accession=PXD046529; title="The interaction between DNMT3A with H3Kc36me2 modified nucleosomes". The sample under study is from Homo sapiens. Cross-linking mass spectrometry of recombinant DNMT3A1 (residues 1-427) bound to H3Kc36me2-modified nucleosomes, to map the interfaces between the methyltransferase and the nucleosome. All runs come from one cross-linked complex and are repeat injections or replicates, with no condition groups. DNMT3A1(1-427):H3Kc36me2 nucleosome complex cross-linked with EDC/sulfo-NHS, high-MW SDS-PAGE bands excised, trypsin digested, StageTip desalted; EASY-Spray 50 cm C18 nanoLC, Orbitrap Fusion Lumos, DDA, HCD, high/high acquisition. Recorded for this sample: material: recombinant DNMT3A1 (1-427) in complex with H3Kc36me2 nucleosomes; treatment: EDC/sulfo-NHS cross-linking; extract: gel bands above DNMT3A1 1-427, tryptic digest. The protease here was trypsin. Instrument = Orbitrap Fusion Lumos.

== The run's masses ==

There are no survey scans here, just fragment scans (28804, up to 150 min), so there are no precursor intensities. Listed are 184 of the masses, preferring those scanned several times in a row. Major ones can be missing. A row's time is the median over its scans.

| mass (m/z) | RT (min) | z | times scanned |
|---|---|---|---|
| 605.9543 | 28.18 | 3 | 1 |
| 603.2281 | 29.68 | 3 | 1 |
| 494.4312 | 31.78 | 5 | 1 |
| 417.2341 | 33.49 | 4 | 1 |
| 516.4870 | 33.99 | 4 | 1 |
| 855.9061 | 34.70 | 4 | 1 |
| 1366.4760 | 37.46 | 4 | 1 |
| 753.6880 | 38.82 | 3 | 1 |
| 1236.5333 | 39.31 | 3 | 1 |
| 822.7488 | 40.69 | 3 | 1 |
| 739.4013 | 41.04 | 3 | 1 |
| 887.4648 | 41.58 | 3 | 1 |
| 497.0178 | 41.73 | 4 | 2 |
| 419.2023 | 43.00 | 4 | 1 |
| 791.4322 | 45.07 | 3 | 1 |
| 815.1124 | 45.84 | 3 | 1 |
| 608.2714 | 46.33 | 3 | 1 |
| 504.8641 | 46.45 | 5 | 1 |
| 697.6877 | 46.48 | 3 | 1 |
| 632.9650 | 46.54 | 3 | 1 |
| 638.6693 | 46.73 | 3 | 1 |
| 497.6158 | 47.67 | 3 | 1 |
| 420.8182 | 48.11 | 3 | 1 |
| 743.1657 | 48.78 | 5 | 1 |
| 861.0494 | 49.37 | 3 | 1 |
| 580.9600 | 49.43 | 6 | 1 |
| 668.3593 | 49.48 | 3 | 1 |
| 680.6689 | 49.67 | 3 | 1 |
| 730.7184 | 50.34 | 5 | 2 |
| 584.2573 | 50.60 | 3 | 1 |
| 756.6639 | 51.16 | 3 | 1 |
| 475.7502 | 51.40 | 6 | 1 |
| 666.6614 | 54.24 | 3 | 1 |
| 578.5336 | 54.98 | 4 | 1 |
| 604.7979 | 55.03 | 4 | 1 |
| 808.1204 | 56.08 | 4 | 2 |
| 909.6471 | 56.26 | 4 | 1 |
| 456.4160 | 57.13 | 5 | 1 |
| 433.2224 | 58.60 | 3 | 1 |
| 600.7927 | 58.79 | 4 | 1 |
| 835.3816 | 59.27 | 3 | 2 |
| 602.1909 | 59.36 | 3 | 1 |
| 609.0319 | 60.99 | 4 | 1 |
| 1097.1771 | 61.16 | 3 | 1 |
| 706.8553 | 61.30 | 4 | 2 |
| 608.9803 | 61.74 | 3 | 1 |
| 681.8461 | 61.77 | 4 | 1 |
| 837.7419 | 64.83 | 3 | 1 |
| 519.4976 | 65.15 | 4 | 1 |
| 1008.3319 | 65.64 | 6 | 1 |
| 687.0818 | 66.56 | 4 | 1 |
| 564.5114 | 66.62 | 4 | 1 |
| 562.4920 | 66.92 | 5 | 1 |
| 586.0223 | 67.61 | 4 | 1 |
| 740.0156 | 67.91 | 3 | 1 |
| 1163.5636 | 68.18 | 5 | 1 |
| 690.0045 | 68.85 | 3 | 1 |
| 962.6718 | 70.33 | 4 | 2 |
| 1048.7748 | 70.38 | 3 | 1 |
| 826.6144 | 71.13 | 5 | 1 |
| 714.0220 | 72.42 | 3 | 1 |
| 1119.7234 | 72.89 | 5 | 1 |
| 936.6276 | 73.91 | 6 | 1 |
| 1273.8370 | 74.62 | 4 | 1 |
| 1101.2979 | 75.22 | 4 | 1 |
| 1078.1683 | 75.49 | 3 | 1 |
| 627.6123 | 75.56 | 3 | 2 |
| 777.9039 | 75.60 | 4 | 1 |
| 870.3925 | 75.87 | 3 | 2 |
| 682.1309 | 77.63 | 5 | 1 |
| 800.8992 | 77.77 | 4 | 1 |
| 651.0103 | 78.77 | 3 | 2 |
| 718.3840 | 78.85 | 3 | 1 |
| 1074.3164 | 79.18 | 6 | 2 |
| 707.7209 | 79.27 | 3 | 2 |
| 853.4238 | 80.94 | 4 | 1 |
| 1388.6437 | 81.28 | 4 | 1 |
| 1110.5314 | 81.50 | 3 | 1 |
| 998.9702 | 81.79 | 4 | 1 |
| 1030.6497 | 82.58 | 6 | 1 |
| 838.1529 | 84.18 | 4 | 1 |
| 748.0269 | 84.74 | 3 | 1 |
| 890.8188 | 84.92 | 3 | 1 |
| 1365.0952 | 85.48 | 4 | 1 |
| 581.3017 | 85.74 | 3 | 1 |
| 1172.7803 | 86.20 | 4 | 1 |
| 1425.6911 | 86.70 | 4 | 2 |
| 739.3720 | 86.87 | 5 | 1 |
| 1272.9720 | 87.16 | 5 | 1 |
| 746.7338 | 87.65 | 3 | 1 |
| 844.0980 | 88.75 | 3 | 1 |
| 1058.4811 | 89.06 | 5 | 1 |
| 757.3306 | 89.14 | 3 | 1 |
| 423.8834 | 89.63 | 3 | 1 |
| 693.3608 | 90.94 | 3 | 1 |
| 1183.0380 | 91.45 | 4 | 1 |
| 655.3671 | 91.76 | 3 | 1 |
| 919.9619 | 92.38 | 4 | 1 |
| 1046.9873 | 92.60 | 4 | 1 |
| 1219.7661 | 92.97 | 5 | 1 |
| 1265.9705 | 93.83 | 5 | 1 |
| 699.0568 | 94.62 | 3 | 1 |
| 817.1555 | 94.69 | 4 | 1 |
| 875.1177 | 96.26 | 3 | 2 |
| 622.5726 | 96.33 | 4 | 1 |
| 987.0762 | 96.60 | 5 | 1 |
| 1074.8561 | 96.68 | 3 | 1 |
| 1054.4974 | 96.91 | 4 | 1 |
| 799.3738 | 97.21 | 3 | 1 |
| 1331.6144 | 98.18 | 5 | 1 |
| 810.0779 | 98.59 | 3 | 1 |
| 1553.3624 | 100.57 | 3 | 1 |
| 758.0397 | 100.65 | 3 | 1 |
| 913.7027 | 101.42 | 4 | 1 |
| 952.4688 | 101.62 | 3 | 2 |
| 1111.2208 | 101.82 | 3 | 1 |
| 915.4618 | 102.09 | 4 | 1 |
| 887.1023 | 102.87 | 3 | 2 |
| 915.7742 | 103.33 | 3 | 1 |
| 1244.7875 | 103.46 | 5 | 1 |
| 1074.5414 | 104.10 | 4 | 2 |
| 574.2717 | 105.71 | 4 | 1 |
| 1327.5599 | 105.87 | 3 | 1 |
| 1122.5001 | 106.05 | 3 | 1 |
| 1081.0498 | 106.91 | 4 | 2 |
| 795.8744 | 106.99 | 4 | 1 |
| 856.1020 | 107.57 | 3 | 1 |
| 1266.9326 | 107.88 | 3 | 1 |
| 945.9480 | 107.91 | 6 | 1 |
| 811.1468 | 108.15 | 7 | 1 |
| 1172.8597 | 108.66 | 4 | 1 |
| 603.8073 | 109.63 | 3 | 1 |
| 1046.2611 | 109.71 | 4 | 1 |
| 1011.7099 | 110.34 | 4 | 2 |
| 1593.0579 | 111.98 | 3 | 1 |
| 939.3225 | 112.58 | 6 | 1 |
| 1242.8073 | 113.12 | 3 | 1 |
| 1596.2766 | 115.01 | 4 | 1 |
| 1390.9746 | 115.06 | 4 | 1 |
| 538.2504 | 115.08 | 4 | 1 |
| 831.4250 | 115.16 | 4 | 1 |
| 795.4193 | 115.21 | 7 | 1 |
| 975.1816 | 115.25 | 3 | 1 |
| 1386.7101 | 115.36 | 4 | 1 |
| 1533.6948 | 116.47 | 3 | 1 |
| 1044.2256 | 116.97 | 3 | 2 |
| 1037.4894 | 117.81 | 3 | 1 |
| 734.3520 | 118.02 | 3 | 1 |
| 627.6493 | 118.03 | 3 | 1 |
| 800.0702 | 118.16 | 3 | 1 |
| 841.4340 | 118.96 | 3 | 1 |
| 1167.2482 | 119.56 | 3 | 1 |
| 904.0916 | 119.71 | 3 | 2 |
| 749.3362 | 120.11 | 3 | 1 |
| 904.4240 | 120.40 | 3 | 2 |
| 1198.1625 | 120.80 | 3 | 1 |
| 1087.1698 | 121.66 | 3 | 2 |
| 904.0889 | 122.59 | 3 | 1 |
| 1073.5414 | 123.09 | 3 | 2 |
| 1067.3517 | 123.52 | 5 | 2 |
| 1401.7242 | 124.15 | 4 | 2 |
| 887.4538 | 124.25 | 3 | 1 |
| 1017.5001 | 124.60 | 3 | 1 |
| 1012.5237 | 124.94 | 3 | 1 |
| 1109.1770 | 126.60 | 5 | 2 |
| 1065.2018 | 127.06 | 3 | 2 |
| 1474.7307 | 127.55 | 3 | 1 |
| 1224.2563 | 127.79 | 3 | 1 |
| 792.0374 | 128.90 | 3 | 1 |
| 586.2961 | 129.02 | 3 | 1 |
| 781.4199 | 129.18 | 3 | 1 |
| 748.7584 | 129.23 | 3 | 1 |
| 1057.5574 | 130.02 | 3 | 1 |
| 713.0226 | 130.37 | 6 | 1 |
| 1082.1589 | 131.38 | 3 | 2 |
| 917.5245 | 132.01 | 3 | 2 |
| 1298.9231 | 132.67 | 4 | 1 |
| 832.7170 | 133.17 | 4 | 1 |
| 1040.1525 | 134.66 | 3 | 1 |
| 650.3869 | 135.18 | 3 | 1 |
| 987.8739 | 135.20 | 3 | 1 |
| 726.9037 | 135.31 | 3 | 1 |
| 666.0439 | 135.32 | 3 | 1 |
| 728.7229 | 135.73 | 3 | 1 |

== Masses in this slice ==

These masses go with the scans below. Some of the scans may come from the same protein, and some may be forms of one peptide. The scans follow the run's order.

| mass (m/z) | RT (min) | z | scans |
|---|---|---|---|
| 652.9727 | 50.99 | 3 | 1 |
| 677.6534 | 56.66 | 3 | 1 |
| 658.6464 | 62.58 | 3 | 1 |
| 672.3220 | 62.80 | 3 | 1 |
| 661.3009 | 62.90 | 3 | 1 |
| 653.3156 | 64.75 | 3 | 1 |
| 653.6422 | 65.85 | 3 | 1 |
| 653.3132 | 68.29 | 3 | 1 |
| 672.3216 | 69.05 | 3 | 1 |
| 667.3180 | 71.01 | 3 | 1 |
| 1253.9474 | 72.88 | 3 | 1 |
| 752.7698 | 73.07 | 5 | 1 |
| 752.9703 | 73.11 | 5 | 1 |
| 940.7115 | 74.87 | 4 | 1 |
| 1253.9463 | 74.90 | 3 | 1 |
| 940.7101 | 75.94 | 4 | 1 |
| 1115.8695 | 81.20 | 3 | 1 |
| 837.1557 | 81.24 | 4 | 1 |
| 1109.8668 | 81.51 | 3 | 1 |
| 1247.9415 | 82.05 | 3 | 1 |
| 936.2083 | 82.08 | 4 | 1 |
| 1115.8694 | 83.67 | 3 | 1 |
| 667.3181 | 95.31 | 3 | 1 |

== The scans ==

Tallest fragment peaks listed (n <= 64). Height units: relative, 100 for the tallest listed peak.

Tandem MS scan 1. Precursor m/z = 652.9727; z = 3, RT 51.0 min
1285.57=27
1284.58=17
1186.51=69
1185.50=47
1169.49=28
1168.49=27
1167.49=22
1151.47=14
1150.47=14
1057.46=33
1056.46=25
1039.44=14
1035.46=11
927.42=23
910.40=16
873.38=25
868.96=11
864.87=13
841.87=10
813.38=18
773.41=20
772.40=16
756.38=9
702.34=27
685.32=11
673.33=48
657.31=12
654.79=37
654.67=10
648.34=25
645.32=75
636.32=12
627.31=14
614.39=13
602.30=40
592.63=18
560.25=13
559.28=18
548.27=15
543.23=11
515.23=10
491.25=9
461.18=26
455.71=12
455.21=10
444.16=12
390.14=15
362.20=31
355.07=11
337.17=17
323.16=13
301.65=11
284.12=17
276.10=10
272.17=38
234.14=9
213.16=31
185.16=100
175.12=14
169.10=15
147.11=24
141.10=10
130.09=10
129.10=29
Interpreted peaks: y1 = 147.11, y3 = 362.20, y4 = 491.25, y5 = 548.27, y6 = 645.32, y6^2+ = 323.16, y7 = 702.34, y9 = 927.42, y10 = 1056.46, y11 = 1185.50, y12 = 1284.58, b2 = 213.16, b6 = 602.30, b7 = 673.33, b8 = 772.40, y1-H2O = 129.10, y1-NH3 = 130.09, y6-H2O = 627.31, y7-NH3 = 685.32, y8-NH3 = 813.38, y9-H2O^2+ = 455.21, y10-NH3 = 1039.44, y11-H2O = 1167.49, a2 = 185.16, int. AGM[Oxidation] = 276.10, int. PGE = 284.12, int. AGM[Oxidation]N = 390.14, y10 M+1 = 1057.46, y11-H2O M+1 = 1168.49, y11-H2O M+2 = 1169.49, y12 M+1 = 1285.57
Interpretation: VIAGM[Oxidation]NAVEEN[Ammonia-loss]QGPGESQK
Confidence: 0.40
Other candidates: VIAGM[Oxidation]NAVEENQ[Ammonia-loss]GPGESQK (0.35)
Source protein: DNA (cytosine-5)-methyltransferase 3A (DNMT3A, Q9Y6K1), if the peptide is right

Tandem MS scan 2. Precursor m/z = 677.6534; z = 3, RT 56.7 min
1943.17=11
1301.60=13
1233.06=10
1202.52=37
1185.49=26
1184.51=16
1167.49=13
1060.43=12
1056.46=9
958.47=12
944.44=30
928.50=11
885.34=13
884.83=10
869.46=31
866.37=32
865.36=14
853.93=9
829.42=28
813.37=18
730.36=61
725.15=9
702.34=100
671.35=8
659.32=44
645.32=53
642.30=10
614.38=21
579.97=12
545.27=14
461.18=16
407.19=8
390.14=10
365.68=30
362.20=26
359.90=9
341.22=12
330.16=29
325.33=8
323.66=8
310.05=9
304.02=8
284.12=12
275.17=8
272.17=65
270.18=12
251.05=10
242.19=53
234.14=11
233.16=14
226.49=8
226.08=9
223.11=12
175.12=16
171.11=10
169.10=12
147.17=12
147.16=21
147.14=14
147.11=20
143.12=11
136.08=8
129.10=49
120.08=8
Interpreted peaks: y1 = 147.11, y2 = 275.17, y3 = 362.20, y6 = 645.32, y7 = 702.34, y9 = 944.44, y11 = 1202.52, y12 = 1301.60, b2 = 270.18, b3 = 341.22, b5 = 545.27, b6 = 659.32, b7 = 730.36, b8 = 829.42, b9 = 958.47, y8-NH3 = 813.37, y8-NH3^2+ = 407.19, y10-NH3 = 1056.46, y11-NH3 = 1185.49, b6-NH3 = 642.30, b11-NH3 = 1184.51, a1 = 129.10, a2 = 242.19, int. AV-CO = 143.12, int. AV = 171.11, int. PGE = 284.12, int. AGM[Oxidation]N = 390.14
Interpretation: [Carbamidomethyl]-VIAGM[Oxidation]NAVEENQGPGESQK
Confidence: 0.65
Source protein: DNA (cytosine-5)-methyltransferase 3A (DNMT3A, Q9Y6K1), if the peptide is right

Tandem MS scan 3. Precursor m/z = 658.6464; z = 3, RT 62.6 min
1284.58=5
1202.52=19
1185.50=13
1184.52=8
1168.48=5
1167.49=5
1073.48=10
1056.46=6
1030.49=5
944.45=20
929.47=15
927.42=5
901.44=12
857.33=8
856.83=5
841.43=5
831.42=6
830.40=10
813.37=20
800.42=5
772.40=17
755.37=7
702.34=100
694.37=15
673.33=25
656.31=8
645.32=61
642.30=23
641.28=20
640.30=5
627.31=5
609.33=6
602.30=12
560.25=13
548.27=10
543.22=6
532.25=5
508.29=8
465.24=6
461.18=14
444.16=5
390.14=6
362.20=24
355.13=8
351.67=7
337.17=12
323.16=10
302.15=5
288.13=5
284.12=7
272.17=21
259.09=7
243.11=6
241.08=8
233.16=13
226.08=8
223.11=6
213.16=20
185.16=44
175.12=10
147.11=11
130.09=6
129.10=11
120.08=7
Interpreted peaks: y1 = 147.11, y3 = 362.20, y5 = 548.27, y6 = 645.32, y6^2+ = 323.16, y7 = 702.34, y7^2+ = 351.67, y8 = 830.40, y9 = 944.45, y10 = 1073.48, y11 = 1202.52, b2 = 213.16, b6 = 602.30, b7 = 673.33, b8 = 772.40, b9 = 901.44, b10 = 1030.49, y1-H2O = 129.10, y1-NH3 = 130.09, y6-H2O = 627.31, y8-NH3 = 813.37, y9-NH3 = 927.42, y10-NH3 = 1056.46, y11-H2O = 1184.52, y11-NH3 = 1185.50, y12-NH3 = 1284.58, y12-H2O^2+ = 642.30, b7-CH4SO = 609.33, b7-NH3 = 656.31, b8-NH3 = 755.37, a2 = 185.16, int. EE-H2O = 241.08, int. NQ = 243.11, int. EE = 259.09, int. PGE = 284.12, int. AGM[Oxidation]N = 390.14
Interpretation: VIAGM[Oxidation]NAVEENQGPGESQK
Confidence: 0.99
Source protein: DNA (cytosine-5)-methyltransferase 3A (DNMT3A, Q9Y6K1)

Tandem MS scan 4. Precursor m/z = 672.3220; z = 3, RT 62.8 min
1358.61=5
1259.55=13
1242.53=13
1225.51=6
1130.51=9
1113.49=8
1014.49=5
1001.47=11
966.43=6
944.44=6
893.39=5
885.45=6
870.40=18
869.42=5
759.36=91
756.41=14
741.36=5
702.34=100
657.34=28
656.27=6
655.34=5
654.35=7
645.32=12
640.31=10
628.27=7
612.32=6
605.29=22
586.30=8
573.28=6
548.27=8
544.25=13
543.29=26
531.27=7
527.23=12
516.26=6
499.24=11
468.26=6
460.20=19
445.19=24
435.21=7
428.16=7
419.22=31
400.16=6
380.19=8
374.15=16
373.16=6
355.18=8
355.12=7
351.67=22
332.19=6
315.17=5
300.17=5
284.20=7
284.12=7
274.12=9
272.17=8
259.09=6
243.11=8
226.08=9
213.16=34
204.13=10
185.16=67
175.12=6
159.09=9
Interpreted peaks: -
Interpretation: unidentified

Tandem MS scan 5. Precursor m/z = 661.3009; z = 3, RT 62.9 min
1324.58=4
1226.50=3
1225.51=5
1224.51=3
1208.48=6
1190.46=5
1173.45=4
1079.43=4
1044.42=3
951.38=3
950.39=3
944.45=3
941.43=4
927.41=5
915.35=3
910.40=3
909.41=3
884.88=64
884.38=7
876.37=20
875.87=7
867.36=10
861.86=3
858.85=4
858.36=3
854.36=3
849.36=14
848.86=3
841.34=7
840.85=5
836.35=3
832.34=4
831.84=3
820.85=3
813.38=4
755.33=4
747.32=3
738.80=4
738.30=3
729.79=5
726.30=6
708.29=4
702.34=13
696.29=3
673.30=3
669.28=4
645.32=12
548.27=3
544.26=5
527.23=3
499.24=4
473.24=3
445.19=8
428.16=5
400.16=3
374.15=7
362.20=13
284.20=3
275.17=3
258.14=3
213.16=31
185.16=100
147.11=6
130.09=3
Relative to scan 3, the neutral mass is about 7.96 Da heavier. Shared peaks include scan 3's b2, y1, y3, y5, y6, y7 and y9. Moved by the same mass: scan 3's b9 to 909.41.
Interpreted peaks: y1 = 147.11, y2 = 275.17, y3 = 362.20, y5 = 548.27, y6 = 645.32, y7 = 702.34, y9 = 944.45, y11 = 1226.50, b2 = 213.16, b3 = 284.20, b9 = 909.41, y1-NH3 = 130.09, y2-NH3 = 258.14, y4-H2O = 473.24, y8-NH3 = 813.38, y9-NH3 = 927.41, y11-H2O = 1208.48, y16-H2O^2+ = 840.85, y16-NH3^2+ = 841.34, y17-H2O^2+ = 876.37, a2 = 185.16, int. AGMN = 374.15
Interpretation: VIAGMNAVEENQGPGESQK with an aluminium ion in place of three protons (+23.958 Da) (unlocalised)
Confidence: 0.90
Source protein: DNA (cytosine-5)-methyltransferase 3A (DNMT3A, Q9Y6K1)

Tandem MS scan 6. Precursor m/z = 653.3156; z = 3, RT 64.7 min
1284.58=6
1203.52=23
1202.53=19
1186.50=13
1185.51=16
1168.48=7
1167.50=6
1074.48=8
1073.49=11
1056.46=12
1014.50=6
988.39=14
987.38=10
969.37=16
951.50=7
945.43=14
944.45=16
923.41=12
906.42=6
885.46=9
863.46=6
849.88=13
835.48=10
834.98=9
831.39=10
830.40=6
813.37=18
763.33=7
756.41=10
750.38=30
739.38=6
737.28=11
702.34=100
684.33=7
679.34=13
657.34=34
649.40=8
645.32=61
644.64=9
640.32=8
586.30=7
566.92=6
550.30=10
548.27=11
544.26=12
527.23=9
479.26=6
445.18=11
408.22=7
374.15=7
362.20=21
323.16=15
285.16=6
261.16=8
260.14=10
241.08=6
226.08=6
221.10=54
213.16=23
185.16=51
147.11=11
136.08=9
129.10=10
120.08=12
Compared with scan 3, this peptide measures about 15.99 Da lighter. The peaks in common include scan 3's y5, y6, y6^2+, y7, y8, y9, y10 and y11. Shifted by that mass: that scan's b6 to 586.30, b7 to 657.34, b8 to 756.41, b9 to 885.46, b10 to 1014.50.
Interpreted peaks: y1 = 147.11, y3 = 362.20, y5 = 548.27, y6 = 645.32, y6^2+ = 323.16, y7 = 702.34, y8 = 830.40, y9 = 944.45, y10 = 1073.49, y11 = 1202.53, b2 = 213.16, b6 = 586.30, b7 = 657.34, b8 = 756.41, b9 = 885.46, b10 = 1014.50, y1-H2O = 129.10, y7-H2O = 684.33, y8-NH3 = 813.37, y10-NH3 = 1056.46, y11-NH3 = 1185.51, y12-NH3 = 1284.58, b7-NH3 = 640.32, b8-NH3 = 739.38, a2 = 185.16, int. NAV = 285.16, int. AGMN = 374.15
Interpretation: VIAGMNAVEENQGPGESQK
Confidence: 0.99
Source protein: DNA (cytosine-5)-methyltransferase 3A (DNMT3A, Q9Y6K1)

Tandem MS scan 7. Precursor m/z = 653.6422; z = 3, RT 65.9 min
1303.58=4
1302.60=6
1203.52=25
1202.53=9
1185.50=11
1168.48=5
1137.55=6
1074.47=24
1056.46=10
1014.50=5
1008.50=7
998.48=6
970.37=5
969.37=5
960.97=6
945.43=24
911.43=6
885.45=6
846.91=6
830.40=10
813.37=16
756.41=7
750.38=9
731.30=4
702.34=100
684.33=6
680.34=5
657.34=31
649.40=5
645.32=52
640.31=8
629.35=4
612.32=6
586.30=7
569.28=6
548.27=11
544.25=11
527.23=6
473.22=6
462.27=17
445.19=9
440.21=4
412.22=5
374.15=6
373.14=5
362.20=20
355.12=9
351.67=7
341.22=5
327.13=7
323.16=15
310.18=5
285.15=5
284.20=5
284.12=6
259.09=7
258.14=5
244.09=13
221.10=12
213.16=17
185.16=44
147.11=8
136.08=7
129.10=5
Relative to scan 6, the neutral mass is about 0.98 Da heavier. Shared peaks include that scan's b10, y1, y3, y5, y6, y6^2+, y7 and y8. Moved by the same mass: scan 6's y9 to 945.43, y10 to 1074.47, y11 to 1203.52.
Interpreted peaks: y1 = 147.11, y3 = 362.20, y5 = 548.27, y6 = 645.32, y6^2+ = 323.16, y7 = 702.34, y7^2+ = 351.67, y8 = 830.40, y9 = 945.43, y9^2+ = 473.22, y10 = 1074.47, y11 = 1203.52, b2 = 213.16, b3 = 284.20, b4 = 341.22, b6 = 586.30, b7 = 657.34, b8 = 756.41, b9 = 885.45, b10 = 1014.50, y1-H2O = 129.10, y2-NH3 = 258.14, y7-H2O = 684.33, y8-NH3 = 813.37, y10-H2O = 1056.46, y11-H2O = 1185.50, b6-NH3 = 569.28, b7-NH3 = 640.31, a2 = 185.16, a7 = 629.35, int. N[Deamidated]Q = 244.09, int. EE = 259.09, int. PGE = 284.12, int. NAV = 285.15, int. EN[Deamidated]Q-H2O = 355.12, int. EN[Deamidated]Q = 373.14, int. AGMN = 374.15
Interpretation: VIAGMNAVEEN[Deamidated]QGPGESQK
Confidence: 0.98
Source protein: DNA (cytosine-5)-methyltransferase 3A (DNMT3A, Q9Y6K1)

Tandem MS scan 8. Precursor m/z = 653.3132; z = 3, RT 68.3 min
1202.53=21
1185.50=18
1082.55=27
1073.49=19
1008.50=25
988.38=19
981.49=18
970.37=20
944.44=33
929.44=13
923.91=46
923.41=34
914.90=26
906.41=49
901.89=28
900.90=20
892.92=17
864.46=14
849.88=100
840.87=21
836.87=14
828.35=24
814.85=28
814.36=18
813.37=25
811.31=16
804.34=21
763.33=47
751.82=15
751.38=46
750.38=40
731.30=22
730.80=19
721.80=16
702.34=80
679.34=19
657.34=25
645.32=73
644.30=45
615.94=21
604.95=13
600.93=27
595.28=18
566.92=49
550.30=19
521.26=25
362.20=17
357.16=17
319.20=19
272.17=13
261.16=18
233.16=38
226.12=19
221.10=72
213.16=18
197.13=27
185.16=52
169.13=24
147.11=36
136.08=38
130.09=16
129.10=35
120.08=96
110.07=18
The same precursor as scan 6, but 4 min later. Shared peaks include scan 6's b7, y1, y3, y6, y7, y9, y10 and y11.
Interpreted peaks: y1 = 147.11, y3 = 362.20, y6 = 645.32, y7 = 702.34, y9 = 944.44, y10 = 1073.49, y11 = 1202.53, b2 = 213.16, b7 = 657.34, y1-H2O = 129.10, y1-NH3 = 130.09, y8-NH3 = 813.37, y11-NH3 = 1185.50, a2 = 185.16
Interpretation: VIAGMNAVEENQGPGESQK
Confidence: 0.99
Source protein: DNA (cytosine-5)-methyltransferase 3A (DNMT3A, Q9Y6K1)

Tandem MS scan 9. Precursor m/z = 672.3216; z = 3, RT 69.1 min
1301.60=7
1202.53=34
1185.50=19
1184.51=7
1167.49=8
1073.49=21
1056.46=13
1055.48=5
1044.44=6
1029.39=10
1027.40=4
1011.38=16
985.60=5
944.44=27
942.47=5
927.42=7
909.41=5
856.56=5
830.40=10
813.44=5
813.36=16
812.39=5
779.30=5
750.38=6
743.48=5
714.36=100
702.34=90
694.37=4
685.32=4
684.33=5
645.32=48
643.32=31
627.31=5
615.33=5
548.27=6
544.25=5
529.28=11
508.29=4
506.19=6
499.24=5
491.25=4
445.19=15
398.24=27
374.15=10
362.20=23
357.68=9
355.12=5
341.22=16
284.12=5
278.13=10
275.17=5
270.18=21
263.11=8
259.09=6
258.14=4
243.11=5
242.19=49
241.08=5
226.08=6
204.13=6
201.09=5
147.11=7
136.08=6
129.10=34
Against scan 6, the neutral mass is about 57.02 Da heavier. The peaks in common include scan 6's y3, y5, y6, y7, y8, y9, y10 and y11. Moved by the same mass: scan 6's b2 to 270.18, b6 to 643.32, b7 to 714.36, b9 to 942.47.
Interpreted peaks: y1 = 147.11, y2 = 275.17, y3 = 362.20, y4 = 491.25, y5 = 548.27, y6 = 645.32, y7 = 702.34, y8 = 830.40, y9 = 944.44, y10 = 1073.49, y11 = 1202.53, y12 = 1301.60, b2 = 270.18, b3 = 341.22, b4 = 398.24, b5 = 529.28, b6 = 643.32, b7 = 714.36, b9 = 942.47, y2-NH3 = 258.14, y6-H2O = 627.31, y7-H2O = 684.33, y8-H2O = 812.39, y9-NH3 = 927.42, y10-H2O = 1055.48, y10-NH3 = 1056.46, y11-H2O = 1184.51, y11-NH3 = 1185.50, a1 = 129.10, a2 = 242.19, a6 = 615.33, int. EE-H2O = 241.08, int. NQ = 243.11, int. EE = 259.09, int. PGE = 284.12, int. AGMN = 374.15
Interpretation: [Carbamidomethyl]-VIAGMNAVEENQGPGESQK
Confidence: 0.75
Source protein: DNA (cytosine-5)-methyltransferase 3A (DNMT3A, Q9Y6K1), if the peptide is right

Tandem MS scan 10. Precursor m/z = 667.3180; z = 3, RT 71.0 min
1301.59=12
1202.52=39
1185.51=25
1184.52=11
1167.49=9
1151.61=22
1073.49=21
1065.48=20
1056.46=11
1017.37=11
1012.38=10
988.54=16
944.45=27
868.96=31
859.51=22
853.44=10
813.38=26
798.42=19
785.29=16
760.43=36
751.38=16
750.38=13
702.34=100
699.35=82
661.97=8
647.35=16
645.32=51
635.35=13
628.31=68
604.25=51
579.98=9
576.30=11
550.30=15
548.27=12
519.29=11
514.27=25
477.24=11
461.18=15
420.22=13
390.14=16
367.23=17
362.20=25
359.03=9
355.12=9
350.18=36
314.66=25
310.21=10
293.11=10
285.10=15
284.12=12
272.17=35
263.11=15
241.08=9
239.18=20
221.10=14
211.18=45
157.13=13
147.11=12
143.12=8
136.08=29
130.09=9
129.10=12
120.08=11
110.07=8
Relative to scan 3, the neutral mass is about 26.01 Da heavier. Recurring here: that scan's y1, y3, y5, y6, y7, y9, y10 and y11. Shifted by that mass: scan 3's b2 to 239.18, b6 to 628.31, b7 to 699.35, b8 to 798.42.
Interpreted peaks: y1 = 147.11, y3 = 362.20, y5 = 548.27, y6 = 645.32, y7 = 702.34, y9 = 944.45, y10 = 1073.49, y11 = 1202.52, y12 = 1301.59, b2 = 239.18, b3 = 310.21, b4 = 367.23, b5 = 514.27, b6 = 628.31, b7 = 699.35, b8 = 798.42, y1-H2O = 129.10, y1-NH3 = 130.09, y8-NH3 = 813.38, y10-NH3 = 1056.46, y11-H2O = 1184.52, y11-NH3 = 1185.51, b7-CH4SO = 635.35, a2 = 211.18, int. PGE = 284.12, int. AGM[Oxidation]N = 390.14
Interpretation: [Delta:H(2)C(2)]-VIAGM[Oxidation]NAVEENQGPGESQK
Confidence: 0.85
Source protein: DNA (cytosine-5)-methyltransferase 3A (DNMT3A, Q9Y6K1)

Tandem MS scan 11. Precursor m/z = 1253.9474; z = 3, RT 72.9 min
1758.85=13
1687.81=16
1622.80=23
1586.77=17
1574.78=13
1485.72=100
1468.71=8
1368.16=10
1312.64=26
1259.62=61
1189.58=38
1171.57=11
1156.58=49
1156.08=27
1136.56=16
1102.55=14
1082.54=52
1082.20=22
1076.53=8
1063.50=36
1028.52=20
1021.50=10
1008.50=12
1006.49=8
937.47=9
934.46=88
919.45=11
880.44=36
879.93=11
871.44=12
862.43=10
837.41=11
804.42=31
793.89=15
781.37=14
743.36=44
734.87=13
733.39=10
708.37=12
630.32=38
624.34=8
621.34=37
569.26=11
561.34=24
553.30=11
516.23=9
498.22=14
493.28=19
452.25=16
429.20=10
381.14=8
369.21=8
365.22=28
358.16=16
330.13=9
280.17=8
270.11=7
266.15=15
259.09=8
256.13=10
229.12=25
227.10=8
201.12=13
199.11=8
Interpreted peaks: y5 = 561.34, y7 = 733.39, y8 = 804.42, y9 = 919.45, y10 = 1006.49, y11 = 1063.50, y13 = 1259.62, y13^2+ = 630.32, y15 = 1485.72, y15^2+ = 743.36, y16 = 1586.77, y16^2+ = 793.89, y17 = 1687.81, y18 = 1758.85, y18^2+ = 879.93, y21^2+ = 1028.52, y24^2+ = 1156.08, y27^2+ = 1312.64, y33^2+ = 1622.80, b2 = 229.12, b3 = 358.16, b4 = 429.20, b5 = 516.23, b8 = 781.37, b9 = 880.44, b10 = 1008.50, b11 = 1136.56, y28-NH3^2+ = 1368.16, b5-H2O = 498.22, b9-H2O = 862.43, a2 = 201.12, int. PT = 199.11, int. PE = 227.10, int. ASP = 256.13, int. EE = 259.09, int. PPA = 266.15, int. EEA = 330.13, int. PPAV = 365.22, int. PTVA = 369.21, int. PPAVQ = 493.28, int. PASPTV = 553.30, int. PTDPAS = 569.26, int. PPAVQQ = 621.34, y24^2+ M+1 = 1156.58
Interpretation: VEEASPPAVQQPTDPASPTVATTPEPVGSDAGDKNATK
Confidence: 0.99
Source protein: DNA (cytosine-5)-methyltransferase 3A (DNMT3A, Q9Y6K1)

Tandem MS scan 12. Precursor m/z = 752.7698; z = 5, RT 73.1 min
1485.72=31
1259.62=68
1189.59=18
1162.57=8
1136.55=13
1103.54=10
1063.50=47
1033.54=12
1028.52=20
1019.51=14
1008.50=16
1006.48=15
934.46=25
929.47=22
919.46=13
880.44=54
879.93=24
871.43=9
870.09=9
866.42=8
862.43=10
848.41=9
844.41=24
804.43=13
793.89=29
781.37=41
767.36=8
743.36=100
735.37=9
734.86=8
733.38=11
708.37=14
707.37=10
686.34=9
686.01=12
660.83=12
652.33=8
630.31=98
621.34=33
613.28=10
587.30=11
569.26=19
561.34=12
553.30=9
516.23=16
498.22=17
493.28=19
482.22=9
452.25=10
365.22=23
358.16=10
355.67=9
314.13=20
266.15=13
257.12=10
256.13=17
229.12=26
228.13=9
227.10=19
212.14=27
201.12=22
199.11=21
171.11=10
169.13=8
The same neutral mass as scan 11, at another charge and at about the same time. The peaks in common include that scan's y11, y13, y13^2+, y15, y15^2+, y16^2+, y18^2+ and y21^2+.
Interpreted peaks: y5 = 561.34, y7 = 733.38, y8 = 804.43, y9 = 919.46, y10 = 1006.48, y11 = 1063.50, y12 = 1162.57, y13 = 1259.62, y13^2+ = 630.31, y15 = 1485.72, y15^2+ = 743.36, y16^2+ = 793.89, y17^2+ = 844.41, y18^2+ = 879.93, y19^2+ = 929.47, y21^2+ = 1028.52, y21^3+ = 686.01, b2 = 229.12, b3 = 358.16, b5 = 516.23, b6 = 613.28, b8 = 781.37, b9 = 880.44, b10 = 1008.50, b11 = 1136.55, y21-H2O^2+ = 1019.51, b5-H2O = 498.22, b9-H2O = 862.43, a2 = 201.12, int. AV = 171.11, int. PT = 199.11, int. PE = 227.10, int. VQ = 228.13, int. ASP = 256.13, int. QQ = 257.12, int. PPA = 266.15, int. PTD = 314.13, int. PPAV = 365.22, int. PTDPA = 482.22, int. PPAVQ = 493.28, int. PASPTV = 553.30, int. PTDPAS = 569.26, int. PPAVQQ = 621.34
Interpretation: VEEASPPAVQQPTDPASPTVATTPEPVGSDAGDKNATK
Confidence: 0.99
Source protein: DNA (cytosine-5)-methyltransferase 3A (DNMT3A, Q9Y6K1)

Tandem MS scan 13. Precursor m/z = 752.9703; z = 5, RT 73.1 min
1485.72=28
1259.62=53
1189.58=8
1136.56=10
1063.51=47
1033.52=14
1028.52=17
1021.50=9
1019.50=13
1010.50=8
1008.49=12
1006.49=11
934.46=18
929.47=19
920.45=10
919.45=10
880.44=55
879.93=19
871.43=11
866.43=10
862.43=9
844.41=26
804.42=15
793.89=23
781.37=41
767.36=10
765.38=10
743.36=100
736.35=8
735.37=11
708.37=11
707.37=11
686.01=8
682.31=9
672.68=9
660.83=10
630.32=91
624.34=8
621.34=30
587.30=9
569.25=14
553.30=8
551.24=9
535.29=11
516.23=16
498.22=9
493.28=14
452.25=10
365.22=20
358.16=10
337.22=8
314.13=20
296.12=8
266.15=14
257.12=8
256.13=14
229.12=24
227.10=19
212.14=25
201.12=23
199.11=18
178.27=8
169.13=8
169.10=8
Interpreted peaks: y8 = 804.42, y9 = 919.45, y10 = 1006.49, y11 = 1063.51, y13 = 1259.62, y13^2+ = 630.32, y15 = 1485.72, y15^2+ = 743.36, y16^2+ = 793.89, y17^2+ = 844.41, y18^2+ = 879.93, y21^2+ = 1028.52, y21^3+ = 686.01, b2 = 229.12, b3 = 358.16, b5 = 516.23, b8 = 781.37, b9 = 880.44, b10 = 1008.49, b11 = 1136.56, y19-H2O^2+ = 920.45, y21-H2O^2+ = 1019.50, b5-H2O = 498.22, b9-H2O = 862.43, a2 = 201.12, int. PA = 169.10, int. PT = 199.11, int. PE = 227.10, int. ASP = 256.13, int. QQ = 257.12, int. PPA = 266.15, int. PTD-H2O = 296.12, int. PTD = 314.13, int. PPAV = 365.22, int. PPAVQ = 493.28, int. PASPTV = 553.30, int. PTDPAS = 569.25, int. PPAVQQ = 621.34
Interpretation: VEEASPPAVQQPTDPASPTVATTPEPVGSDAGDKNATK as its M+1 isotope
Confidence: 0.90
Source protein: DNA (cytosine-5)-methyltransferase 3A (DNMT3A, Q9Y6K1)

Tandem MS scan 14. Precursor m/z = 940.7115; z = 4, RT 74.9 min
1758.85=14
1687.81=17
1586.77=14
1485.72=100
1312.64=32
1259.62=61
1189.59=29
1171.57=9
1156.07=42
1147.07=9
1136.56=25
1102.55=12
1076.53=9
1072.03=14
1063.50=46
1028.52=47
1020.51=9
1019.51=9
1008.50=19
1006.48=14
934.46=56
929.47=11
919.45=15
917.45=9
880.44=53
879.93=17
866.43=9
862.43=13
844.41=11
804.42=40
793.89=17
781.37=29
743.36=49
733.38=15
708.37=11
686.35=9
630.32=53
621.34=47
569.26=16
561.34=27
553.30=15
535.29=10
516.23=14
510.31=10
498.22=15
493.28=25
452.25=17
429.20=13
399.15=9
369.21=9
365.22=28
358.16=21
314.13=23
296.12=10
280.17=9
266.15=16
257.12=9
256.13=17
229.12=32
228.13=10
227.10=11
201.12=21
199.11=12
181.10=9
The same neutral mass as scan 11, in a different charge state, but 2 min later. The peaks in common include that scan's y16, y16^2+, y17, y18, y18^2+, y21^2+, y24^2+ and y27^2+.
Interpreted peaks: y5 = 561.34, y7 = 733.38, y8 = 804.42, y9 = 919.45, y10 = 1006.48, y11 = 1063.50, y13 = 1259.62, y13^2+ = 630.32, y15 = 1485.72, y15^2+ = 743.36, y16 = 1586.77, y16^2+ = 793.89, y17 = 1687.81, y17^2+ = 844.41, y18 = 1758.85, y18^2+ = 879.93, y19^2+ = 929.47, y21^2+ = 1028.52, y22^2+ = 1072.03, y24^2+ = 1156.07, y27^2+ = 1312.64, b2 = 229.12, b3 = 358.16, b4 = 429.20, b5 = 516.23, b8 = 781.37, b9 = 880.44, b10 = 1008.50, b11 = 1136.56, y21-H2O^2+ = 1019.51, y24-H2O^2+ = 1147.07, b5-H2O = 498.22, b9-H2O = 862.43, a2 = 201.12, int. PT-H2O = 181.10, int. PT = 199.11, int. PE = 227.10, int. VQ = 228.13, int. ASP = 256.13, int. QQ = 257.12, int. PPA = 266.15, int. PTD-H2O = 296.12, int. PTD = 314.13, int. PPAV = 365.22, int. PTVA = 369.21, int. PPAVQ = 493.28, int. PASPTV = 553.30, int. PTDPAS = 569.26, int. PPAVQQ = 621.34
Interpretation: VEEASPPAVQQPTDPASPTVATTPEPVGSDAGDKNATK
Confidence: 0.99
Source protein: DNA (cytosine-5)-methyltransferase 3A (DNMT3A, Q9Y6K1)

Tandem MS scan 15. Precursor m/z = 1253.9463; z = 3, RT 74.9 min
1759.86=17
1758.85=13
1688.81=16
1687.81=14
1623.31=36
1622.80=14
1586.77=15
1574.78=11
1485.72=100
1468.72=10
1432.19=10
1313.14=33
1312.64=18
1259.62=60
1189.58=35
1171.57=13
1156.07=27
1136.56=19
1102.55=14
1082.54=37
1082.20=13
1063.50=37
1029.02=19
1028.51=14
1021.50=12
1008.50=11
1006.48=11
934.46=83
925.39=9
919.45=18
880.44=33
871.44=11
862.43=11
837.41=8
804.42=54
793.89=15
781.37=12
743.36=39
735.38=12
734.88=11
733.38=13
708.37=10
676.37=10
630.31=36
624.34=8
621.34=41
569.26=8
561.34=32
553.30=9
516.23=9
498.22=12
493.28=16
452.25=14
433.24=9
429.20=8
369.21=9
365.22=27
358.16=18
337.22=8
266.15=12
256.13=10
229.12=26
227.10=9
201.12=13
Same neutral mass as scan 14, in a different charge state and at about the same time. Recurring here: scan 14's y15^2+, y16, y16^2+, y17, y18, y21^2+, y24^2+ and y27^2+.
Interpreted peaks: y4 = 433.24, y5 = 561.34, y6 = 676.37, y7 = 733.38, y8 = 804.42, y9 = 919.45, y10 = 1006.48, y11 = 1063.50, y13 = 1259.62, y13^2+ = 630.31, y15 = 1485.72, y15^2+ = 743.36, y16 = 1586.77, y16^2+ = 793.89, y17 = 1687.81, y18 = 1758.85, y21^2+ = 1028.51, y24^2+ = 1156.07, y27^2+ = 1312.64, y33^2+ = 1622.80, b2 = 229.12, b3 = 358.16, b4 = 429.20, b5 = 516.23, b8 = 781.37, b9 = 880.44, b10 = 1008.50, b11 = 1136.56, y29-NH3^2+ = 1432.19, b5-H2O = 498.22, b9-H2O = 862.43, a2 = 201.12, int. PE = 227.10, int. ASP = 256.13, int. PPA = 266.15, int. PPAV = 365.22, int. PTVA = 369.21, int. PPAVQ = 493.28, int. PASPTV = 553.30, int. PTDPAS = 569.26, int. PPAVQQ = 621.34, y21^2+ M+1 = 1029.02, y27^2+ M+1 = 1313.14, y33^2+ M+1 = 1623.31, y17 M+1 = 1688.81, y18 M+1 = 1759.86
Interpretation: VEEASPPAVQQPTDPASPTVATTPEPVGSDAGDKNATK
Confidence: 0.99
Source protein: DNA (cytosine-5)-methyltransferase 3A (DNMT3A, Q9Y6K1)

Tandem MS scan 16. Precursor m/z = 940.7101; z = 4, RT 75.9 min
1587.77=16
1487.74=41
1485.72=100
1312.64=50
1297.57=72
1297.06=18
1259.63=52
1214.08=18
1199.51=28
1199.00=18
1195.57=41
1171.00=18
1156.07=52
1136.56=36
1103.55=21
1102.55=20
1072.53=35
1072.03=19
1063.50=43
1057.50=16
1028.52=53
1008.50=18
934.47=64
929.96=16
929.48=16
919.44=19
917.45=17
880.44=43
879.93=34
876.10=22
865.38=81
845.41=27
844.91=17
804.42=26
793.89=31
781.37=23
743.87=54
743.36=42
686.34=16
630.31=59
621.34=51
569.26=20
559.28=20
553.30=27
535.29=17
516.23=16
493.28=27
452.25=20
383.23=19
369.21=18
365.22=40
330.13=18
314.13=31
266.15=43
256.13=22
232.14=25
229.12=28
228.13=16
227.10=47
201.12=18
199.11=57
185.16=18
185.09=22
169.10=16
The same neutral mass as scan 12, at another charge, but 3 min later. Recurring here: scan 12's y13, y13^2+, y15, y15^2+, y16^2+, y18^2+, y19^2+ and y21^2+.
Interpreted peaks: y8 = 804.42, y9 = 919.44, y11 = 1063.50, y13 = 1259.63, y13^2+ = 630.31, y15 = 1485.72, y15^2+ = 743.36, y16^2+ = 793.89, y18^2+ = 879.93, y19^2+ = 929.48, y21^2+ = 1028.52, y22^2+ = 1072.03, y24^2+ = 1156.07, y27^2+ = 1312.64, b2 = 229.12, b5 = 516.23, b8 = 781.37, b9 = 880.44, b10 = 1008.50, b11 = 1136.56, a2 = 201.12, int. ASP = 256.13, int. PPA = 266.15, int. PTD = 314.13, int. EEA = 330.13, int. PPAV = 365.22, int. PTVA = 369.21, int. PPAVQ = 493.28, int. PASPTV = 553.30, int. PTDPAS = 569.26, int. PPAVQQ = 621.34, y15^2+ M+1 = 743.87, y22^2+ M+1 = 1072.53
Interpretation: VEEASPPAVQQPTDPASPTVATTPEPVGSDAGDKNATK
Confidence: 0.90
Source protein: DNA (cytosine-5)-methyltransferase 3A (DNMT3A, Q9Y6K1)

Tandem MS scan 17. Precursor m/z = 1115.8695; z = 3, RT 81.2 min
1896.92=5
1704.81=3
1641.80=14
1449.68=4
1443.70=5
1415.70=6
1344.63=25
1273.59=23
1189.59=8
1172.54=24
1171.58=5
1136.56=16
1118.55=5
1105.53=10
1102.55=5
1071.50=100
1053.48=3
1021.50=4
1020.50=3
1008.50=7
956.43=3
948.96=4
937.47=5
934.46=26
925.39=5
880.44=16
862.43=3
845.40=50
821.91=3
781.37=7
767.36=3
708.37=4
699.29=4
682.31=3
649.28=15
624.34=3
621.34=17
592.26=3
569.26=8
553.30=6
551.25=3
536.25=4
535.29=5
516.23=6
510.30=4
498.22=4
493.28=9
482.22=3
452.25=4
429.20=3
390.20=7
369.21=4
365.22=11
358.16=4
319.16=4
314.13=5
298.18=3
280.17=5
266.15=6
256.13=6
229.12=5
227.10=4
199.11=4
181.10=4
Compared with scan 16, this peptide measures about 414.22 Da lighter. Recurring here: scan 16's b2, b5, b8, b9, b10 and b11. Moved by the same mass, divided by the ion's charge: scan 16's y8 to 390.20 (y4 here), y11 to 649.28 (y7 here), y13 to 845.40 (y9 here), y15 to 1071.50 (y11 here), y15^2+ to 536.25 (y11^2+ here).
Interpreted peaks: y3 = 319.16, y4 = 390.20, y6 = 592.26, y7 = 649.28, y9 = 845.40, y11 = 1071.50, y11^2+ = 536.25, y12 = 1172.54, y13 = 1273.59, y14 = 1344.63, y15 = 1443.70, y17 = 1641.80, y20 = 1896.92, y20^2+ = 948.96, y23^2+ = 1105.53, y29^2+ = 1415.70, b2 = 229.12, b3 = 358.16, b4 = 429.20, b5 = 516.23, b8 = 781.37, b9 = 880.44, b10 = 1008.50, b11 = 1136.56, b14 = 1449.68, b17 = 1704.81, y10-H2O = 956.43, y11-H2O = 1053.48, b5-H2O = 498.22, b9-H2O = 862.43, b11-H2O = 1118.55, int. PT-H2O = 181.10, int. PT = 199.11, int. PE = 227.10, int. ASP = 256.13, int. PPA = 266.15, int. PTV-H2O = 280.17, int. PTV = 298.18, int. PTD = 314.13, int. PPAV = 365.22, int. PTVA = 369.21, int. PTDPA = 482.22, int. PPAVQ = 493.28, int. PASPTV = 553.30, int. PTDPAS = 569.26, int. PPAVQQ = 621.34
Interpretation: VEEASPPAVQQPTDPASPTVATTPEPVGSDAGDK
Confidence: 0.99
Source protein: DNA (cytosine-5)-methyltransferase 3A (DNMT3A, Q9Y6K1)

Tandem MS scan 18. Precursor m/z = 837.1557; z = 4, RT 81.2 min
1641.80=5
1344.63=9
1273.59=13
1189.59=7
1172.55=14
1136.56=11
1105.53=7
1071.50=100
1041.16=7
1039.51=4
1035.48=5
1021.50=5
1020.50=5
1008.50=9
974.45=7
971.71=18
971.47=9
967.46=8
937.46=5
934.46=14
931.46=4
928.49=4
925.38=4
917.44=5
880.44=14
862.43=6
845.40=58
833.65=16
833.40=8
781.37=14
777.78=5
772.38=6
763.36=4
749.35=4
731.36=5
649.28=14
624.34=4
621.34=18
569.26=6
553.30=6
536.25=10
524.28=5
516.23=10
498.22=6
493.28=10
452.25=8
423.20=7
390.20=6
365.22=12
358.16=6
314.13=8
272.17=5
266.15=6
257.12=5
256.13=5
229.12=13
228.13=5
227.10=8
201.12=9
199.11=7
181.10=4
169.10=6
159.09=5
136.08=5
The same neutral mass as scan 17, in a different charge state and at about the same time. Recurring here: scan 17's y9, y11, y11^2+, y12, y13, y14, y17 and y23^2+.
Interpreted peaks: y4 = 390.20, y7 = 649.28, y9 = 845.40, y9^2+ = 423.20, y10 = 974.45, y11 = 1071.50, y11^2+ = 536.25, y12 = 1172.55, y13 = 1273.59, y14 = 1344.63, y17 = 1641.80, y23^2+ = 1105.53, b2 = 229.12, b3 = 358.16, b5 = 516.23, b8 = 781.37, b9 = 880.44, b10 = 1008.50, b11 = 1136.56, b5-H2O = 498.22, b8-H2O = 763.36, b9-H2O = 862.43, a2 = 201.12, int. PA = 169.10, int. PT-H2O = 181.10, int. PT = 199.11, int. PE = 227.10, int. VQ = 228.13, int. ASP = 256.13, int. QQ = 257.12, int. PPA = 266.15, int. PTD = 314.13, int. PPAV = 365.22, int. PPAVQ = 493.28, int. PAVQQ = 524.28, int. PASPTV = 553.30, int. PTDPAS = 569.26, int. PPAVQQ = 621.34
Interpretation: VEEASPPAVQQPTDPASPTVATTPEPVGSDAGDK
Confidence: 0.90
Source protein: DNA (cytosine-5)-methyltransferase 3A (DNMT3A, Q9Y6K1)

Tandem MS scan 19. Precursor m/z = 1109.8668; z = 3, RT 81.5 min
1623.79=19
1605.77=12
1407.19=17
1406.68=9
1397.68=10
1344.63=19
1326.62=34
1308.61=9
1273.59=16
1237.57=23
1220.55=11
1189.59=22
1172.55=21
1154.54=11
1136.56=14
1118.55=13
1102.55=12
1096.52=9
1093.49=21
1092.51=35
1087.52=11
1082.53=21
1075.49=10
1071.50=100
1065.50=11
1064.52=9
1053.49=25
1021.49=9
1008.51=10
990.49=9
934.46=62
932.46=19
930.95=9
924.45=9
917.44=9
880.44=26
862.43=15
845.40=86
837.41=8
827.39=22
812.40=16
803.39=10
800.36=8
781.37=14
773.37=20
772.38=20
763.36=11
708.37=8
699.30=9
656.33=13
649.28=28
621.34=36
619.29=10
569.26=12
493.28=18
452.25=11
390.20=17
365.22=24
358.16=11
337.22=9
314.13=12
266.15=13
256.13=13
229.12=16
Interpreted peaks: -
Interpretation: not identified

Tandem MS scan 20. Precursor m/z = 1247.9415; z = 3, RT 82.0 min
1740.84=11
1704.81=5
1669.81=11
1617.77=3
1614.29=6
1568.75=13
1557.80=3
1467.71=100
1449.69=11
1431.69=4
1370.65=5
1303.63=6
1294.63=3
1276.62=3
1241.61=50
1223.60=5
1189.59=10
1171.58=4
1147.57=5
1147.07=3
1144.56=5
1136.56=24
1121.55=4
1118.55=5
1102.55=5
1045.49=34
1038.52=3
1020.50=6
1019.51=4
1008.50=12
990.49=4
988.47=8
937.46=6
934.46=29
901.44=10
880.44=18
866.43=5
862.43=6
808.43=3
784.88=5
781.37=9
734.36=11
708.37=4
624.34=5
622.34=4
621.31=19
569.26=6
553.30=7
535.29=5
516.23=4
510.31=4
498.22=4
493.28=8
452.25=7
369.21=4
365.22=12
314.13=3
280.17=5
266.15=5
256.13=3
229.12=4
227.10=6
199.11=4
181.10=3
Interpreted peaks: y9 = 901.44, y10 = 988.47, y11 = 1045.49, y12 = 1144.56, y13 = 1241.61, y13^2+ = 621.31, y14 = 1370.65, y15 = 1467.71, y15^2+ = 734.36, y16 = 1568.75, y16^2+ = 784.88, y17 = 1669.81, y18 = 1740.84, y21^2+ = 1019.51, y24^2+ = 1147.07, y27^2+ = 1303.63, y29^2+ = 1431.69, b2 = 229.12, b5 = 516.23, b8 = 781.37, b9 = 880.44, b10 = 1008.50, b11 = 1136.56, b14 = 1449.69, b16 = 1617.77, b17 = 1704.81, y13-H2O = 1223.60, y27-H2O^2+ = 1294.63, b5-H2O = 498.22, b9-H2O = 862.43, b10-H2O = 990.49, b11-H2O = 1118.55, int. PT-H2O = 181.10, int. PT = 199.11, int. PE = 227.10, int. ASP = 256.13, int. PPA = 266.15, int. PTD = 314.13, int. PPAV = 365.22, int. PTVA = 369.21, int. PPAVQ = 493.28, int. PASPTV = 553.30, int. PTDPAS = 569.26, y24^2+ M+1 = 1147.57
Interpretation: VEEASPPAVQQPTDPASPTVATTPEPVGSD[Dehydrated]AGDKNATK
Confidence: 0.10
Other candidates: VEEASPPAVQQPTDPASPTVATTPEPVGSDAGD[Dehydrated]KNATK (0.10); VEEASPPAVQQPTDPASPTVATTPEPVGSDAGDKNAT[Dehydrated]K (0.05)
Source protein: DNA (cytosine-5)-methyltransferase 3A (DNMT3A, Q9Y6K1), if the peptide is right

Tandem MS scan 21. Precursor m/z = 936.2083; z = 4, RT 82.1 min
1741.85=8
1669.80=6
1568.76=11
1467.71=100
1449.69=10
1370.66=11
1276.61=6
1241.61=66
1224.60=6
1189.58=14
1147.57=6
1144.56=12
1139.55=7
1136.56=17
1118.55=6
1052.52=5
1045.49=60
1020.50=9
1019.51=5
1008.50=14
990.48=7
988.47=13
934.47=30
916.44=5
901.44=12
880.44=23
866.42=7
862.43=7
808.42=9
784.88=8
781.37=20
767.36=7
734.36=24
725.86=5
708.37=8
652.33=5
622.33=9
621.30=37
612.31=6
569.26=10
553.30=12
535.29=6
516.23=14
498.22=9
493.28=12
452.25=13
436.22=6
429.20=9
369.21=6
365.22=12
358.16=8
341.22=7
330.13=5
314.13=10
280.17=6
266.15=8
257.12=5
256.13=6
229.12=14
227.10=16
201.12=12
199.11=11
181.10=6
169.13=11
Interpreted peaks: y9 = 901.44, y10 = 988.47, y11 = 1045.49, y12 = 1144.56, y13 = 1241.61, y13^2+ = 621.30, y14 = 1370.66, y15 = 1467.71, y15^2+ = 734.36, y16 = 1568.76, y16^2+ = 784.88, y17 = 1669.80, y21^2+ = 1019.51, b2 = 229.12, b3 = 358.16, b4 = 429.20, b5 = 516.23, b8 = 781.37, b9 = 880.44, b10 = 1008.50, b11 = 1136.56, b14 = 1449.69, y13-NH3 = 1224.60, y13-H2O^2+ = 612.31, b5-H2O = 498.22, b9-H2O = 862.43, b10-H2O = 990.48, b11-H2O = 1118.55, a2 = 201.12, int. PT-H2O = 181.10, int. PT = 199.11, int. PE = 227.10, int. ASP = 256.13, int. QQ = 257.12, int. PPA = 266.15, int. PTD = 314.13, int. EEA = 330.13, int. PPAV = 365.22, int. PTVA = 369.21, int. PPAVQ = 493.28, int. PASPTV = 553.30, int. PTDPAS = 569.26
Interpretation: VEEASPPAVQQPTDPASPTVATTPEPVGSD[Dehydrated]AGDKNATK
Confidence: 0.30
Other candidates: VEEASPPAVQQPTDPASPTVATTPEPVGSDAGD[Dehydrated]KNATK (0.30); VEEASPPAVQQPTDPASPTVATTPEPVGSDAGDKNAT[Dehydrated]K (0.25)
Source protein: DNA (cytosine-5)-methyltransferase 3A (DNMT3A, Q9Y6K1)

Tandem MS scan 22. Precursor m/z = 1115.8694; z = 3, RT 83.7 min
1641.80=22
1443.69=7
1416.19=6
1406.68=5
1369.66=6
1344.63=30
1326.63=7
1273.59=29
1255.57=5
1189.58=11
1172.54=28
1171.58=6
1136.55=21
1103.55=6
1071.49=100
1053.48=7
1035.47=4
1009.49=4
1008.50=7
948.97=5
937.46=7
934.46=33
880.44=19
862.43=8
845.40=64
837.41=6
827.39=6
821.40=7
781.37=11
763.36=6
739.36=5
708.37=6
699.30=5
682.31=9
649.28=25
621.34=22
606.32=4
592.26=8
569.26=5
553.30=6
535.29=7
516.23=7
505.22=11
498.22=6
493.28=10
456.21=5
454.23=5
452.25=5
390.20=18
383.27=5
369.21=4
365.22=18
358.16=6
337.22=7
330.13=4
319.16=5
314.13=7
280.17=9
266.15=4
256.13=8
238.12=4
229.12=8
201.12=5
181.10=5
The same precursor as scan 17, but 2 min later. The peaks in common include that scan's y9, y11, y12, y13, y14, y15, y17 and y20^2+.
Interpreted peaks: y3 = 319.16, y4 = 390.20, y5 = 505.22, y6 = 592.26, y7 = 649.28, y9 = 845.40, y11 = 1071.49, y12 = 1172.54, y13 = 1273.59, y14 = 1344.63, y15 = 1443.69, y17 = 1641.80, y17^2+ = 821.40, y20^2+ = 948.97, b2 = 229.12, b3 = 358.16, b5 = 516.23, b8 = 781.37, b9 = 880.44, b10 = 1008.50, b11 = 1136.55, y9-H2O = 827.39, y11-H2O = 1053.48, y13-H2O = 1255.57, y14-H2O = 1326.63, y29-H2O^2+ = 1406.68, b5-H2O = 498.22, b8-H2O = 763.36, b9-H2O = 862.43, a2 = 201.12, int. ASP-H2O = 238.12, int. ASP = 256.13, int. PPA = 266.15, int. PTD = 314.13, int. EEA = 330.13, int. PPAV = 365.22, int. PTVA = 369.21, int. PASPT = 454.23, int. PVGSD = 456.21, int. PPAVQ = 493.28, int. PASPTV = 553.30, int. PTDPAS = 569.26, int. PPAVQQ = 621.34
Interpretation: VEEASPPAVQQPTDPASPTVATTPEPVGSDAGDK
Confidence: 0.99
Source protein: DNA (cytosine-5)-methyltransferase 3A (DNMT3A, Q9Y6K1)

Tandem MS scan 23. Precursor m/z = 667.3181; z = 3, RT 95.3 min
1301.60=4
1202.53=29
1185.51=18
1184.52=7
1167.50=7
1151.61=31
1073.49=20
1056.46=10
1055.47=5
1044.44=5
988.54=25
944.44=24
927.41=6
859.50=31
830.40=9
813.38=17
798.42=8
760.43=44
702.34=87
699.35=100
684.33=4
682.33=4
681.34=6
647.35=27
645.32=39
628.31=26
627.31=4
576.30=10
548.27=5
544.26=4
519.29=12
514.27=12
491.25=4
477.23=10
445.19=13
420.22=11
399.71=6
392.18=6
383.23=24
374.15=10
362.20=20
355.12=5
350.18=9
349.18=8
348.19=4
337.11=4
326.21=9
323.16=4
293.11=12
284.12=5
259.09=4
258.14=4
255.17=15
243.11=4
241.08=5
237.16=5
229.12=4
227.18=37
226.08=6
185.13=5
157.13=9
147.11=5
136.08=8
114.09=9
Compared with scan 6, the neutral mass is about 42.01 Da heavier. Shared peaks include scan 6's y5, y6, y6^2+, y7, y8, y9, y10 and y11. Shifted by that mass: scan 6's b2 to 255.17, b6 to 628.31, b7 to 699.35, b8 to 798.42.
Interpreted peaks: y1 = 147.11, y3 = 362.20, y4 = 491.25, y5 = 548.27, y6 = 645.32, y6^2+ = 323.16, y7 = 702.34, y8 = 830.40, y9 = 944.44, y10 = 1073.49, y11 = 1202.53, y12 = 1301.60, b2 = 255.17, b3 = 326.21, b4 = 383.23, b5 = 514.27, b6 = 628.31, b7 = 699.35, b8 = 798.42, y2-NH3 = 258.14, y6-H2O = 627.31, y7-H2O = 684.33, y8-NH3 = 813.38, y9-NH3 = 927.41, y10-H2O = 1055.47, y10-NH3 = 1056.46, y11-H2O = 1184.52, y11-NH3 = 1185.51, b2-H2O = 237.16, b7-H2O = 681.34, b7-NH3 = 682.33, a1 = 114.09, a2 = 227.18, int. IA-CO = 157.13, int. IA = 185.13, int. VE = 229.12, int. EE-H2O = 241.08, int. NQ = 243.11, int. EE = 259.09, int. PGE = 284.12, int. AGMN = 374.15
Interpretation: [Acetyl]-VIAGMNAVEENQGPGESQK
Confidence: 0.85
Source protein: DNA (cytosine-5)-methyltransferase 3A (DNMT3A, Q9Y6K1)

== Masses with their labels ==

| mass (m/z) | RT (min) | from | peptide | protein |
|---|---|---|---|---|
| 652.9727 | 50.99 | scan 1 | VIAGM[Oxidation]NAVEEN[Ammonia-loss]QGPGESQK (only a guess) | DNMT3A, if the peptide is right |
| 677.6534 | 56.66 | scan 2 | [Carbamidomethyl]-VIAGM[Oxidation]NAVEENQGPGESQK (uncertain) | DNMT3A, if the peptide is right |
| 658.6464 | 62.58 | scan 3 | VIAGM[Oxidation]NAVEENQGPGESQK | DNMT3A |
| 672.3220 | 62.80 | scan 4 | unlabelled | - |
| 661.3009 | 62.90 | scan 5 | VIAGMNAVEENQGPGESQK with an aluminium ion in place of three protons (+23.958 Da) (unlocalised) | DNMT3A |
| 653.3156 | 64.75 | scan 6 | VIAGMNAVEENQGPGESQK | DNMT3A |
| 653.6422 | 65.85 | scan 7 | VIAGMNAVEEN[Deamidated]QGPGESQK | DNMT3A |
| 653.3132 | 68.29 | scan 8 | VIAGMNAVEENQGPGESQK | DNMT3A |
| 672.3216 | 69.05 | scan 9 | [Carbamidomethyl]-VIAGMNAVEENQGPGESQK (uncertain) | DNMT3A, if the peptide is right |
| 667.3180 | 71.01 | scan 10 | [Delta:H(2)C(2)]-VIAGM[Oxidation]NAVEENQGPGESQK | DNMT3A |
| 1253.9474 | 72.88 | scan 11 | VEEASPPAVQQPTDPASPTVATTPEPVGSDAGDKNATK | DNMT3A |
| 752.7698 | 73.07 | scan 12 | VEEASPPAVQQPTDPASPTVATTPEPVGSDAGDKNATK | DNMT3A |
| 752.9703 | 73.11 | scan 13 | VEEASPPAVQQPTDPASPTVATTPEPVGSDAGDKNATK as its M+1 isotope | DNMT3A |
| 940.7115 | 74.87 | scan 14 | VEEASPPAVQQPTDPASPTVATTPEPVGSDAGDKNATK | DNMT3A |
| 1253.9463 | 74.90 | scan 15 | VEEASPPAVQQPTDPASPTVATTPEPVGSDAGDKNATK | DNMT3A |
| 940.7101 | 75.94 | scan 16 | VEEASPPAVQQPTDPASPTVATTPEPVGSDAGDKNATK | DNMT3A |
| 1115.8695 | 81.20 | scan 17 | VEEASPPAVQQPTDPASPTVATTPEPVGSDAGDK | DNMT3A |
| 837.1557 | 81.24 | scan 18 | VEEASPPAVQQPTDPASPTVATTPEPVGSDAGDK | DNMT3A |
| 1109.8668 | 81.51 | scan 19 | unlabelled | - |
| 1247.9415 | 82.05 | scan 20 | VEEASPPAVQQPTDPASPTVATTPEPVGSD[Dehydrated]AGDKNATK (only a guess) | DNMT3A, if the peptide is right |
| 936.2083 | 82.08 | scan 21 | VEEASPPAVQQPTDPASPTVATTPEPVGSD[Dehydrated]AGDKNATK (site uncertain) | DNMT3A |
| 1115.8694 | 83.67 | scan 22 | VEEASPPAVQQPTDPASPTVATTPEPVGSDAGDK | DNMT3A |
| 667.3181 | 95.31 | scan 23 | [Acetyl]-VIAGMNAVEENQGPGESQK | DNMT3A |

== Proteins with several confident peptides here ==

- Scans 3, 5, 6, 7, 8, 10, 11, 12, 13, 14, 15, 16, 17, 18, 21, 22 and 23: 3 peptides of DNA (cytosine-5)-methyltransferase 3A (DNMT3A, Q9Y6K1). These scans cover residues 220-276 of its 912 residues. Scans 1, 2, 9 and 20 may belong here too.